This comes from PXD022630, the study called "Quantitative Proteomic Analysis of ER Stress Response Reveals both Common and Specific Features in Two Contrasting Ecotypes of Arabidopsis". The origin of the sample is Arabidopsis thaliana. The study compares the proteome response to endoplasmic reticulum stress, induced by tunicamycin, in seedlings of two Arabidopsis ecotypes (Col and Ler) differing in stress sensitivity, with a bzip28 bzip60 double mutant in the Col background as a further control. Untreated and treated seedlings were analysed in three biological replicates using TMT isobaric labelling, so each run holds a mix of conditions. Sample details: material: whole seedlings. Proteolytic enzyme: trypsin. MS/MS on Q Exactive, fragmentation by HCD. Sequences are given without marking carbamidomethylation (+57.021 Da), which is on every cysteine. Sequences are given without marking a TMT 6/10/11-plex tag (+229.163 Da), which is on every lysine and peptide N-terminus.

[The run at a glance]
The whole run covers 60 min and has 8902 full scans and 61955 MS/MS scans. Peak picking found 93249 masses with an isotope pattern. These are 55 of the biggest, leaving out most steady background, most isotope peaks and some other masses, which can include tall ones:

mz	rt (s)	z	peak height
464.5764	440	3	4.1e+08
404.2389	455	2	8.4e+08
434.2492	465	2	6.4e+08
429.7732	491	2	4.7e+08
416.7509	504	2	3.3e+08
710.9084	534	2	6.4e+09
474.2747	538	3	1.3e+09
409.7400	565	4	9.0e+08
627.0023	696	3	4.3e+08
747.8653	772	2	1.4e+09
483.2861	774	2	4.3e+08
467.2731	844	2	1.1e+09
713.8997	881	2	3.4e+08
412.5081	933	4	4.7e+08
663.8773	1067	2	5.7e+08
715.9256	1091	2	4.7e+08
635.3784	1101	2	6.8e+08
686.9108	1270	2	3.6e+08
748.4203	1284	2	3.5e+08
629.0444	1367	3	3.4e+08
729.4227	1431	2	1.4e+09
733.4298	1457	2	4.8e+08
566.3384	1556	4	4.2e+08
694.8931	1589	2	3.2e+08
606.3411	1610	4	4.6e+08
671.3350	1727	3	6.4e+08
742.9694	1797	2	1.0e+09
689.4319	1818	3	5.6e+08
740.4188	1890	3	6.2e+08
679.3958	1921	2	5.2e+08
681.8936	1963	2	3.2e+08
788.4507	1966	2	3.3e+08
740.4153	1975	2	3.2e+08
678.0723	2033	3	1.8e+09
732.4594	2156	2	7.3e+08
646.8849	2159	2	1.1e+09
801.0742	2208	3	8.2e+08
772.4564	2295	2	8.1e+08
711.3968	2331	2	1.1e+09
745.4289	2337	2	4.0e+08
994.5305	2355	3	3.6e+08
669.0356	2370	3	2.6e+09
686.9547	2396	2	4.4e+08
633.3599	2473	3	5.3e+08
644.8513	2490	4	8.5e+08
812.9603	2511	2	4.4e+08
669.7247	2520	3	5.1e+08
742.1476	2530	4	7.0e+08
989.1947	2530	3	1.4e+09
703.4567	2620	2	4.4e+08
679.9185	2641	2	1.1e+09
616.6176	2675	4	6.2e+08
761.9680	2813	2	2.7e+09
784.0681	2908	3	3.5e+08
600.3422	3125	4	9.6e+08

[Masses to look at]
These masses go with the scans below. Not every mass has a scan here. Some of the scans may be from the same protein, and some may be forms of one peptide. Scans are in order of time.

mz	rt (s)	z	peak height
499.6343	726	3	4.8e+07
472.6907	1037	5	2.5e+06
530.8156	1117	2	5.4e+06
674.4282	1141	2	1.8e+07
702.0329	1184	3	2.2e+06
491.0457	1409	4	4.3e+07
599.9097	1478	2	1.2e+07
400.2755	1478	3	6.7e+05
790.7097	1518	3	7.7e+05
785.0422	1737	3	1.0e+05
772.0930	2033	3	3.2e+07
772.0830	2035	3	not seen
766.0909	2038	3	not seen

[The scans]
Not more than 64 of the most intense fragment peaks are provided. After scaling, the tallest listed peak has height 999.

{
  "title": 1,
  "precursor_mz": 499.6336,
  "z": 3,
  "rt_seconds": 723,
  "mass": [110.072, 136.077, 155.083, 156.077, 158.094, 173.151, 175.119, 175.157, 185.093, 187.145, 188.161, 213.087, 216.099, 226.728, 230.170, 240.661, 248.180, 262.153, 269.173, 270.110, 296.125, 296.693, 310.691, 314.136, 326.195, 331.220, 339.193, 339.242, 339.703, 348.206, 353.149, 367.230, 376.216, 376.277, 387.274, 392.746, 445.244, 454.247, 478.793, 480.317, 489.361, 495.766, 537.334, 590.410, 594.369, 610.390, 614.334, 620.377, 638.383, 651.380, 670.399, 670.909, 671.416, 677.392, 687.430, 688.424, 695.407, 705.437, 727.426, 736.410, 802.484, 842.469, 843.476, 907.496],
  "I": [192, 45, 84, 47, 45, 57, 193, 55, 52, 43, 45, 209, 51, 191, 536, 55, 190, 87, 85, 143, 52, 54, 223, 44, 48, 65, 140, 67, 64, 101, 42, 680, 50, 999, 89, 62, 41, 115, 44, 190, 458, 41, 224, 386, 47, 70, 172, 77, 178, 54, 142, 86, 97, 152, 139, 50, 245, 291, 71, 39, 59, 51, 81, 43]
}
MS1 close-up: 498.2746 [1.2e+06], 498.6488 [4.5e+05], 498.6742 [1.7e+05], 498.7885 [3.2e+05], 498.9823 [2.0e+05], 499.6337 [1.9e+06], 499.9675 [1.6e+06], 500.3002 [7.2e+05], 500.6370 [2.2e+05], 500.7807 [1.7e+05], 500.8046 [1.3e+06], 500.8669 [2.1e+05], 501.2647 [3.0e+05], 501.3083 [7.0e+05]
Top candidate: HLGTGPDTLK - strong
From: NADH dehydrogenase [ubiquinone] iron-sulfur protein 1, mitochondrial (EMB1467, Q9FGI6)
Interpreted peaks: 376.277 is y1, 367.230 is b1, 230.170 is cleaved tag, 489.361 is y2, 590.410 is y3, 705.437 is y4, 695.407 is b5, 537.334 is b3, 310.691 is b4-H2O++, 213.087 is internal PD, 110.072 is Imm-H, 480.317 is b2, 638.383 is b4, 677.392 is b5-H2O, 270.110 is internal GPD, 687.430 is y4-H2O, 454.247 is b7++, 348.206 is b5++, 269.173 is b3++, 155.083 is internal GP, 620.377 is b4-H2O, 610.390 is a4, 392.746 is y5-H2O++, 802.484 is y5, 240.661 is b2++, 296.125 is internal PDT-H2O, 185.093 is internal PD-CO, 216.099 is internal GTG, 688.424 is y4-H2O isotope, 314.136 is internal PDT, 495.766 is b8-H2O++, 445.244 is b7-H2O++

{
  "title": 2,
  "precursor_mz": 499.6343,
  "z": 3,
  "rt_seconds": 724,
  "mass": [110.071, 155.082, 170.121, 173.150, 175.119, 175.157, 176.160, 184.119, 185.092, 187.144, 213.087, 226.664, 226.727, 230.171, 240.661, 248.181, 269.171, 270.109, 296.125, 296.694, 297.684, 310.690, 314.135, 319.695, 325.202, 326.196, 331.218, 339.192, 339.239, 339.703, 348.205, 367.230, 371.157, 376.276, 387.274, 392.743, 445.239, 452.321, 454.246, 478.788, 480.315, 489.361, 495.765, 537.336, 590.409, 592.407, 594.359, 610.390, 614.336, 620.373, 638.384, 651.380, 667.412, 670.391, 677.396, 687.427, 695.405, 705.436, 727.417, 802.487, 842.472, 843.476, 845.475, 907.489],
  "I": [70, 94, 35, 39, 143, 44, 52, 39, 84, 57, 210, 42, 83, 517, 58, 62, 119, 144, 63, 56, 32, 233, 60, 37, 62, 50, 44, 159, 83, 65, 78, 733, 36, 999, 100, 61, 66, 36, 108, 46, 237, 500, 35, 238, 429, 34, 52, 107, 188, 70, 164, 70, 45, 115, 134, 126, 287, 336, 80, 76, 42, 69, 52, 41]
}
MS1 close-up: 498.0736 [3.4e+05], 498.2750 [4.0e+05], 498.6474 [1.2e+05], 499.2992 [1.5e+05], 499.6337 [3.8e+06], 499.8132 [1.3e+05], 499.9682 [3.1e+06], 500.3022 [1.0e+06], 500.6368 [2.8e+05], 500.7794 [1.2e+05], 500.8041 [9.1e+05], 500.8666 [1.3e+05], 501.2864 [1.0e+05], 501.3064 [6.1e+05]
The same precursor as scan 1 and at about the same time. Recurring here: scan 1's b5, b5++, b7++, y1, y2, y3, y4 and y5.
Top candidate: HLGTGPDTLK - strong
From: NADH dehydrogenase [ubiquinone] iron-sulfur protein 1, mitochondrial (EMB1467, Q9FGI6)
Interpreted peaks: 376.276 is y1, 367.230 is b1, 230.171 is cleaved tag, 489.361 is y2, 590.409 is y3, 705.436 is y4, 695.405 is b5, 537.336 is b3, 480.315 is b2, 310.690 is b4-H2O++, 213.087 is internal PD, 638.384 is b4, 270.109 is internal GPD, 677.396 is b5-H2O, 687.427 is y4-H2O, 269.171 is b3++, 454.246 is b7++, 610.390 is a4, 155.082 is internal GP, 185.092 is internal PD-CO, 339.239 is a1, 348.205 is b5++, 802.487 is y5, 110.071 is Imm-H, 620.373 is b4-H2O, 445.239 is b7-H2O++, 296.125 is internal PDT-H2O, 392.743 is y5-H2O++, 314.135 is internal PDT, 240.661 is b2++, 667.412 is a5, 907.489 is b7, 184.119 is b1++, 319.695 is b4++, 371.157 is internal TGPD, 452.321 is a2, 495.765 is b8-H2O++

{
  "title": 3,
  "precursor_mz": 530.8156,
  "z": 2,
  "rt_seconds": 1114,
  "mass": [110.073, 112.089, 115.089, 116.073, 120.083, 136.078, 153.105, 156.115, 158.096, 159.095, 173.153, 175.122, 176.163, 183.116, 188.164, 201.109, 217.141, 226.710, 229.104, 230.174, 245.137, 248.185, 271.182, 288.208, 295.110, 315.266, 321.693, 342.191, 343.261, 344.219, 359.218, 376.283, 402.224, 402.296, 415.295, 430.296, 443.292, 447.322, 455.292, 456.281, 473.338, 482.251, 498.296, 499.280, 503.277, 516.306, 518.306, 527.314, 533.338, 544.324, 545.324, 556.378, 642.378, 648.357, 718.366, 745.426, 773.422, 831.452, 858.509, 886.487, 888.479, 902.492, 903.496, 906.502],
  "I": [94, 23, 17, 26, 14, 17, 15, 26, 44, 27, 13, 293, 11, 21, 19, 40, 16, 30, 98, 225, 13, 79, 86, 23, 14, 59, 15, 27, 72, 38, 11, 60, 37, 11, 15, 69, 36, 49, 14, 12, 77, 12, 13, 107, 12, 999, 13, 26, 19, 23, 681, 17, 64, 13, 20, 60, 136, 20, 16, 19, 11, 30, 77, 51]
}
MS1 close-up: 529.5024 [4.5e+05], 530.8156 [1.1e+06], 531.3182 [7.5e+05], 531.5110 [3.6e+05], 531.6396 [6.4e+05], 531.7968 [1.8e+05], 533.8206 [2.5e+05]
Top candidate: LSDPMIR - very strong
From: NADH dehydrogenase [ubiquinone] iron-sulfur protein 1, mitochondrial (EMB1467, Q9FGI6)
Interpreted peaks: 516.306 is y4, 545.324 is b3, 175.122 is y1, 230.174 is cleaved tag, 773.422 is b5, 499.280 is y4-NH3, 229.104 is internal PM, 271.182 is y2-NH3, 343.261 is b1, 430.296 is b2, 642.378 is b4, 745.426 is a5, 315.266 is a1, 158.096 is y1-NH3, 201.109 is internal PM-CO, 402.224 is y3-NH3, 342.191 is internal PMI, 527.314 is b3-H2O, 288.208 is y2, 112.089 is Imm-R-NH3, 718.366 is y6, 217.141 is internal MI-CO, 498.296 is y4-H2O, 245.137 is internal MI, 402.296 is a2

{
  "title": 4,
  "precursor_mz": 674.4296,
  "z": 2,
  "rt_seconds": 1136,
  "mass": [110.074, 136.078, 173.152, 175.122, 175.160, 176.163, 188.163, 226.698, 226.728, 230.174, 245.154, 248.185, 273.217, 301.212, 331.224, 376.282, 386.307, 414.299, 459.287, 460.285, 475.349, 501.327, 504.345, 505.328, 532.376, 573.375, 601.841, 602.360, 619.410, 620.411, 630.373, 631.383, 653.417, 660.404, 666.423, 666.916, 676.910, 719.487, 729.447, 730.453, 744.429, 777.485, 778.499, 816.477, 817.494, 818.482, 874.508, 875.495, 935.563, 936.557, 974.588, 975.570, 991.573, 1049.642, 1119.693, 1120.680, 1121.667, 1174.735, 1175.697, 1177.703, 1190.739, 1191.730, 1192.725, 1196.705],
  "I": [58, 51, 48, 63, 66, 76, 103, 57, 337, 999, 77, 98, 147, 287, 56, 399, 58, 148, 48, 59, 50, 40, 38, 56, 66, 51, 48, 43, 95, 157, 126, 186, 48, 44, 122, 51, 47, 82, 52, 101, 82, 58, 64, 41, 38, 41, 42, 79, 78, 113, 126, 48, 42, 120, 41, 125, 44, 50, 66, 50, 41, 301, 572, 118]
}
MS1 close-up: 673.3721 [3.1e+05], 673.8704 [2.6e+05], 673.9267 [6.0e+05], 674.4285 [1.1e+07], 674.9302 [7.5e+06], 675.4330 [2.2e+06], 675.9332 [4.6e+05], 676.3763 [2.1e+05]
Top candidate: ALSEVSGVK - very strong
From: NADH dehydrogenase [ubiquinone] iron-sulfur protein 1, mitochondrial (EMB1467, Q9FGI6)
Interpreted peaks: 230.174 is cleaved tag, 376.282 is y1, 301.212 is b1, 414.299 is b2, 273.217 is a1, 630.373 is b4, 619.410 is y4, 532.376 is y3, 386.307 is a2, 729.447 is b5, 475.349 is y2, 816.477 is b6, 501.327 is b3, 817.494 is b6 isotope

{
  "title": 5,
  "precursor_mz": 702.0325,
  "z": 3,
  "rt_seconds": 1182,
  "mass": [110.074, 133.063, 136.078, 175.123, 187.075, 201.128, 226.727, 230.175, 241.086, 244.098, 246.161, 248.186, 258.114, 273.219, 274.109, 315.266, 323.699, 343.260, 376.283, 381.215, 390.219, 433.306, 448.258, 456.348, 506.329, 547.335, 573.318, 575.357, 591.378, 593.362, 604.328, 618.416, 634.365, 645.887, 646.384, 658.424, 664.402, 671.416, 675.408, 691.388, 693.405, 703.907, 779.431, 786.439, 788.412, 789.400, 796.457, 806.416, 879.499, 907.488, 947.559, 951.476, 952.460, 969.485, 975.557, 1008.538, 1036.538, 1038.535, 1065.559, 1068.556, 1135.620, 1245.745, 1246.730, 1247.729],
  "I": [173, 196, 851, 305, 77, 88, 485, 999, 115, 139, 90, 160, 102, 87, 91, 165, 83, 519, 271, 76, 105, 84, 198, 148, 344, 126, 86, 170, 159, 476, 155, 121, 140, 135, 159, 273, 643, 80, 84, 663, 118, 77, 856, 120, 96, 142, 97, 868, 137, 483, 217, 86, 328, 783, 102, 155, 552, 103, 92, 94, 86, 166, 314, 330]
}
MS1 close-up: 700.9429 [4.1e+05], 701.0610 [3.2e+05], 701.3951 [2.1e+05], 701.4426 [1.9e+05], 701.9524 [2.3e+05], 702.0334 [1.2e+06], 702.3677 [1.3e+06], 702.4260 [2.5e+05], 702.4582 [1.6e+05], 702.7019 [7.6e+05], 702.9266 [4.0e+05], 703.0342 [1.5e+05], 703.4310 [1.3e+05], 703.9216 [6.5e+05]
Top candidate: IYSADQEVYN(deam)GSVTTAR - very strong
From: Peroxisomal membrane protein PEX14 (PEX14, Q9FXT6)
Interpreted peaks: 230.175 is cleaved tag, 806.416 is y8, 779.431 is b5, 136.078 is Imm-Y, 969.485 is y9, 691.388 is y7, 664.402 is b4, 1036.538 is b7, 343.260 is b1, 907.488 is b6, 593.362 is b3, 506.329 is b2, 952.460 is y9-NH3, 175.123 is y1, 448.258 is y4, 575.357 is b3-H2O, 315.266 is a1, 646.384 is b4-H2O, 1008.538 is a7, 634.365 is y6, 244.098 is internal DQ, 879.499 is a6, 547.335 is y5, 258.114 is internal QE, 788.412 is y8-H2O, 1068.556 is y10, 274.109 is internal SAD, 246.161 is y2, 201.128 is internal VT, 951.476 is y9-H2O, 187.075 is internal AD

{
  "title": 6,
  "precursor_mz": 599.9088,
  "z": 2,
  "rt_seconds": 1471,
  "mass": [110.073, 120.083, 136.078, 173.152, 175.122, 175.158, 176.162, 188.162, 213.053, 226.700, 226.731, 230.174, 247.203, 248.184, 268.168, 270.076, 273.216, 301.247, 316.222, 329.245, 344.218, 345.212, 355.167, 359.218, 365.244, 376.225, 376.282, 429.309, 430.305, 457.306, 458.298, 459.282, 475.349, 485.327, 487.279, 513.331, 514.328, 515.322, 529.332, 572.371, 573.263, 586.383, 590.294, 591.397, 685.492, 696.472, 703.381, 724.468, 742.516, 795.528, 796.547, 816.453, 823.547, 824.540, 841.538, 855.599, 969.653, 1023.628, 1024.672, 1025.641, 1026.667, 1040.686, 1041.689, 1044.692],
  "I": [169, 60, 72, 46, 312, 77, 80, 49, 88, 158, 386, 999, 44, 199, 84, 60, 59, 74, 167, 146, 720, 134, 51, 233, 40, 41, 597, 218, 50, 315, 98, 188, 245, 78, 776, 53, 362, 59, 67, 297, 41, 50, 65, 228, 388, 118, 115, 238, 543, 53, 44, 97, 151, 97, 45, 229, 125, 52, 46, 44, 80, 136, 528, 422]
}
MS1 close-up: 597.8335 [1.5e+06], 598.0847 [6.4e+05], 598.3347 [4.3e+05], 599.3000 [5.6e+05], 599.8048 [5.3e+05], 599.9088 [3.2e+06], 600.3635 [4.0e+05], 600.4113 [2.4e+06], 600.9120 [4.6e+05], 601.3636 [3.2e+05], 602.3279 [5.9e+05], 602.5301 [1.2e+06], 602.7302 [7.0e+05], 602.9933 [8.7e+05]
Top candidate: NLGPLVK - very strong
From: NADH dehydrogenase [ubiquinone] iron-sulfur protein 1, mitochondrial (EMB1467, Q9FGI6)
Interpreted peaks: 230.174 is cleaved tag, 344.218 is b1, 376.282 is y1, 742.516 is y5, 685.492 is y4, 514.328 is b3, 457.306 is b2, 475.349 is y2, 724.468 is b5, 855.599 is y6, 591.397 is precursor-NH3++, 429.309 is a2, 316.222 is a1, 696.472 is a5, 268.168 is internal LGP, 515.322 is b3 isotope, 430.305 is a2 isotope

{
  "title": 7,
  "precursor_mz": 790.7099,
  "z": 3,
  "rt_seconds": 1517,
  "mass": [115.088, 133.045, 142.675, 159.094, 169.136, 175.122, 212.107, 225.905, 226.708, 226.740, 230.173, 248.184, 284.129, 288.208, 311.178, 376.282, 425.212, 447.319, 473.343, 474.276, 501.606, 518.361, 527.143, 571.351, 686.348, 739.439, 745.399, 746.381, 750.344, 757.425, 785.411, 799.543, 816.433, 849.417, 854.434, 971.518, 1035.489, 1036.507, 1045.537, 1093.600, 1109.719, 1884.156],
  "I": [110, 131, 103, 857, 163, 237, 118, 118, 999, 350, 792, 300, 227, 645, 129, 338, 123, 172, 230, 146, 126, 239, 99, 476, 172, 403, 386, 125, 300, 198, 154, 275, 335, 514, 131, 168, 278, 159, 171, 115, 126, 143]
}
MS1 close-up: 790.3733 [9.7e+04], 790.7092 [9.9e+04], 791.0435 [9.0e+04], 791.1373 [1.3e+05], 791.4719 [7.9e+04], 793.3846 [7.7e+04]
Top candidate: M(ox)GSDNVWCEGTAAGVDADLR picked at isotope +1 - strong
From: NADH dehydrogenase [ubiquinone] iron-sulfur protein 1, mitochondrial (EMB1467, Q9FGI6)
Interpreted peaks: 159.094 is Imm-W, 230.173 is cleaved tag, 288.208 is y2, 849.417 is b6, 745.399 is y7, 816.433 is y8, 750.344 is b5, 1035.489 is b7, 175.122 is y1, 686.348 is b5-CH4SO, 1045.537 is y11, 1036.507 is b7 isotope, 785.411 is b6-CH4SO, 474.276 is y4, 133.045 is Imm-C(cam)

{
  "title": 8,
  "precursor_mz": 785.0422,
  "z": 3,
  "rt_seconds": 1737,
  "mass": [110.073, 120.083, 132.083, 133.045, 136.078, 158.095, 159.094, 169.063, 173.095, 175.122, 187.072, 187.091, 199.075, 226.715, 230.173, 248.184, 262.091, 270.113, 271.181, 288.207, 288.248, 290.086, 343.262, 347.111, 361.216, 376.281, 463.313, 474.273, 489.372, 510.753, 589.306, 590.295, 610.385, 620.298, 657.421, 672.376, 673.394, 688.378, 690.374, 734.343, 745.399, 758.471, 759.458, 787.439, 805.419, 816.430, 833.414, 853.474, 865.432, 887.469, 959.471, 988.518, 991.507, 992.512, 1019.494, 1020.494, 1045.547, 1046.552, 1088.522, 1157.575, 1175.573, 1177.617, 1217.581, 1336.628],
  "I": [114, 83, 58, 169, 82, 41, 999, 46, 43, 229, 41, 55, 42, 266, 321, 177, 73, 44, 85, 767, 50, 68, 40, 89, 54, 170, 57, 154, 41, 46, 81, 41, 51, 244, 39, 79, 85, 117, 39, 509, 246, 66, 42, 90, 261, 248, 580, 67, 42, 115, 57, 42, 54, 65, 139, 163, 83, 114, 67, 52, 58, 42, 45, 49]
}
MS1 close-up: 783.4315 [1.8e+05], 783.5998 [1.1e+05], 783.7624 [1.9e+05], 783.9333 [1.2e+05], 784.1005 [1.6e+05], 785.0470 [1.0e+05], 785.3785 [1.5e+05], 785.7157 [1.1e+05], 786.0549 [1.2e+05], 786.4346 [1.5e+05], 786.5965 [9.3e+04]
Top candidate: MGSDNVWCEGTAAGVDADLR - very strong
From: NADH dehydrogenase [ubiquinone] iron-sulfur protein 1, mitochondrial (EMB1467, Q9FGI6)
Interpreted peaks: 159.094 is Imm-W, 288.207 is y2, 833.414 is b6, 734.343 is b5, 230.173 is cleaved tag, 805.419 is a6, 816.430 is y8, 745.399 is y7, 620.298 is b4, 175.122 is y1, 133.045 is Imm-C(cam), 1020.494 is b7 isotope, 474.273 is y4, 1019.494 is b7, 688.378 is y6, 887.469 is y9, 347.111 is internal CEG, 271.181 is y2-NH3, 1045.547 is y11, 589.306 is y5, 262.091 is internal CE-CO, 290.086 is internal CE, 992.512 is a7 isotope, 361.216 is b1, 991.507 is a7, 169.063 is internal EG-H2O, 173.095 is internal TA, 988.518 is y10, 158.095 is y1-NH3, 187.072 is internal EG

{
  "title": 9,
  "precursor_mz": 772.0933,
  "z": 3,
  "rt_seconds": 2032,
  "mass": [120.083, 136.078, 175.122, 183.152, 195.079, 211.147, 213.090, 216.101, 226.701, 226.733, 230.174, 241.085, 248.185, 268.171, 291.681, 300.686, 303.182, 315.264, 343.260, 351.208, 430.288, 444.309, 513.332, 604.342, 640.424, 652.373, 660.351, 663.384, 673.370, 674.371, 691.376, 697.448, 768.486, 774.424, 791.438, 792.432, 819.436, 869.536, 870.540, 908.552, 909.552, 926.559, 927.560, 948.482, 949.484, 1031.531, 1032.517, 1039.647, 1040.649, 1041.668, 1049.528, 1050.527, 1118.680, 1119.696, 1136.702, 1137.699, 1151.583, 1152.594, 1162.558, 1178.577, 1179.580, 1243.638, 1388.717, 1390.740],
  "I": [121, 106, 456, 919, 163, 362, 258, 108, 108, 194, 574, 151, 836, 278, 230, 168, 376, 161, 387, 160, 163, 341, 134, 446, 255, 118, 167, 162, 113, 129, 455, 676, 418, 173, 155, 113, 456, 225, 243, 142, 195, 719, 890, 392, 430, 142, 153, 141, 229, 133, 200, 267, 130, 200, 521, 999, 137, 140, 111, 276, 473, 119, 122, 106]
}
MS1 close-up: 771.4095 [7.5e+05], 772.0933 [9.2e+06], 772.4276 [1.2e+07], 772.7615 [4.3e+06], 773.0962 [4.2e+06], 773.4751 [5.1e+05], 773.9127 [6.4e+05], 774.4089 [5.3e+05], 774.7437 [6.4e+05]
Top candidate: ITCSQETEPLGTAGPLALAR - very strong
From: Mannose-1-phosphate guanylyltransferase 1 (CYT1, O22287) (or a close relative)
Interpreted peaks: 183.152 is internal PL-CO, 926.559 is y10, 697.448 is y7, 230.174 is cleaved tag, 1136.702 is y12, 175.122 is y1, 819.436 is b5, 691.376 is b4, 604.342 is b3, 949.484 is b6 isotope, 768.486 is y8, 948.482 is b6, 343.260 is b1, 211.147 is internal PL, 444.309 is b2, 268.171 is internal PLG, 1178.577 is b8, 640.424 is y6, 870.540 is y9 isotope, 869.536 is y9, 1049.528 is b7, 430.288 is y4, 663.384 is a4, 315.264 is a1, 791.438 is a5, 1032.517 is b7-H2O isotope, 908.552 is y10-H2O, 1031.531 is b7-H2O, 1039.647 is y11, 1118.680 is y12-H2O, 1388.717 is b10, 792.432 is a5 isotope, 673.370 is b4-H2O, 216.101 is internal SQ

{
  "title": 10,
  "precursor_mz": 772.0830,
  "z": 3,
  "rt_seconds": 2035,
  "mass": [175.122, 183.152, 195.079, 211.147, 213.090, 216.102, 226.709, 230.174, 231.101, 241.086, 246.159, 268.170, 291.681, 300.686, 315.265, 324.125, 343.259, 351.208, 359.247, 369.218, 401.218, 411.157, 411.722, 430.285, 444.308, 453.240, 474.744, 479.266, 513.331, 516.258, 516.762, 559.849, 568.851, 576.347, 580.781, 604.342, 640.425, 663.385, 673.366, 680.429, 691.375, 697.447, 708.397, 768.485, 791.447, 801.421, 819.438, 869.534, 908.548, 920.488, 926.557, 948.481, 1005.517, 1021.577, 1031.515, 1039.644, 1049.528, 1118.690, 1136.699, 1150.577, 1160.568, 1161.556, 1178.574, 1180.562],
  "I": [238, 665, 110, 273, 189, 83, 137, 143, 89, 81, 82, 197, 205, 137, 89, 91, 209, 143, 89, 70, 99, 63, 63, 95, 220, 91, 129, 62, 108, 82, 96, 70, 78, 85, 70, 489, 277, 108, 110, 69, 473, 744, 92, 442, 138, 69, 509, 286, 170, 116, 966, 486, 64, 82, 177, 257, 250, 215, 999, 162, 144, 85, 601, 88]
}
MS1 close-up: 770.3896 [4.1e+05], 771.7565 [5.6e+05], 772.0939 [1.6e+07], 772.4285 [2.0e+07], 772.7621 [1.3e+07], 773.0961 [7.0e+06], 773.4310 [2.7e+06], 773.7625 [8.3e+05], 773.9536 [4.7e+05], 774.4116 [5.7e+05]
Same precursor as scan 9 and at about the same time. Shared peaks include scan 9's y4, y6, y7, y8, y9, y10, y11 and y12.
Top candidate: ITCSQETEPLGTAGPLALAR - strong
From: Mannose-1-phosphate guanylyltransferase 1 (CYT1, O22287) (or a close relative)
Interpreted peaks: 1136.699 is y12, 926.557 is y10, 697.447 is y7, 183.152 is internal PL-CO, 1178.574 is b8, 819.438 is b5, 604.342 is b3, 948.481 is b6, 691.375 is b4, 768.485 is y8, 869.534 is y9, 640.425 is y6, 211.147 is internal PL, 1039.644 is y11, 1049.528 is b7, 175.122 is y1, 444.308 is b2, 1118.690 is y12-H2O, 343.259 is b1, 268.170 is internal PLG, 213.090 is internal ET-H2O, 1031.515 is b7-H2O, 908.548 is y10-H2O, 1150.577 is a8, 1160.568 is b8-H2O, 230.174 is cleaved tag, 791.447 is a5, 920.488 is a6, 673.366 is b4-H2O, 663.385 is a4, 430.285 is y4, 231.101 is internal ET, 315.265 is a1, 359.247 is y3, 576.347 is a3, 1161.556 is b8-NH3, 216.102 is internal SQ, 246.159 is y2, 568.851 is y12++, 369.218 is internal PLGT, 559.849 is y12-H2O++, 801.421 is b5-H2O

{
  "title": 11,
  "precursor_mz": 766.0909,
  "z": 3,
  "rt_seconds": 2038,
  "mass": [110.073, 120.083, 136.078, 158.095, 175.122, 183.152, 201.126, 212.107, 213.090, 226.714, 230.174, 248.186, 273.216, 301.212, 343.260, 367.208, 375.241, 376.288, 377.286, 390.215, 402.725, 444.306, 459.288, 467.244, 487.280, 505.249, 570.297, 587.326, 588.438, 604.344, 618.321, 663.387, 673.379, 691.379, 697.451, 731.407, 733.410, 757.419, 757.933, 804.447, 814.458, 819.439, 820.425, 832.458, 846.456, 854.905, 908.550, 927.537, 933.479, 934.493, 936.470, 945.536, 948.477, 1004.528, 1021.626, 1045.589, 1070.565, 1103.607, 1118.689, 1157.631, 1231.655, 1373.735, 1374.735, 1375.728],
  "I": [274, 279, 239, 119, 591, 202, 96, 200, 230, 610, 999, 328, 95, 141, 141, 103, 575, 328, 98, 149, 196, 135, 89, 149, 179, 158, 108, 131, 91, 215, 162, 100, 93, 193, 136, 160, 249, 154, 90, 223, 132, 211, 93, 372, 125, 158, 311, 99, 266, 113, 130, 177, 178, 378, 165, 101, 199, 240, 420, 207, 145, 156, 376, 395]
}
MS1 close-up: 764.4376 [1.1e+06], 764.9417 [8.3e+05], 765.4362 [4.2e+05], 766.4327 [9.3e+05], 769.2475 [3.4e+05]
Relative to scan 10, this peptide measures about 17.98 Da lighter. Recurring here: scan 10's b1, b2, b3, b4, b5, b6, y1 and y7.
Top candidate: ITCSQETEPLGT(-h2o)AGPLALAR - strong
From: Mannose-1-phosphate guanylyltransferase 1 (CYT1, O22287) (or a close relative)
Interpreted peaks: 230.174 is cleaved tag, 175.122 is y1, 1118.689 is y12, 908.550 is y10, 604.344 is b3, 819.439 is b5, 212.107 is internal GT(-h2o)A, 691.379 is b4, 948.477 is b6, 1021.626 is y11, 618.321 is y18+++, 343.260 is b1, 697.451 is y7, 444.306 is b2, 158.095 is y1-NH3, 663.387 is a4

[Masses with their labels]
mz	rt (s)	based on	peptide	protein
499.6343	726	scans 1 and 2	HLGTGPDTLK	EMB1467
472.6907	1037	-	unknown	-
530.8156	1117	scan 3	LSDPMIR	EMB1467
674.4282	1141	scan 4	ALSEVSGVK	EMB1467
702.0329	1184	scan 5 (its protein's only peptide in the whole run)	IYSADQEVYN(deam)GSVTTAR	PEX14 (rests on one peptide)
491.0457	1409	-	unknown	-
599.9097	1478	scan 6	NLGPLVK	EMB1467
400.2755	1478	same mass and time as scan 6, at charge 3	NLGPLVK	EMB1467
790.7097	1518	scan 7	M(ox)GSDNVWCEGTAAGVDADLR picked at isotope +1	EMB1467
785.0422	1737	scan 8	MGSDNVWCEGTAAGVDADLR	EMB1467
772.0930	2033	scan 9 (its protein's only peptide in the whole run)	ITCSQETEPLGTAGPLALAR	CYT1 (or a close relative) (rests on one peptide)
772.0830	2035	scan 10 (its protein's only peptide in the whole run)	ITCSQETEPLGTAGPLALAR	CYT1 (or a close relative) (rests on one peptide)
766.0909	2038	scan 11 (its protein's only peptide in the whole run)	ITCSQETEPLGT(-h2o)AGPLALAR	CYT1 (or a close relative) (rests on one peptide)

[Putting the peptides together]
- Scans 1, 2, 3, 4, 6, 7 and 8: 5 peptides of NADH dehydrogenase [ubiquinone] iron-sulfur protein 1, mitochondrial (EMB1467, Q9FGI6). These scans cover residues 206-212, 344-350, 403-422, 484-493 and 659-667 of its 748 residues.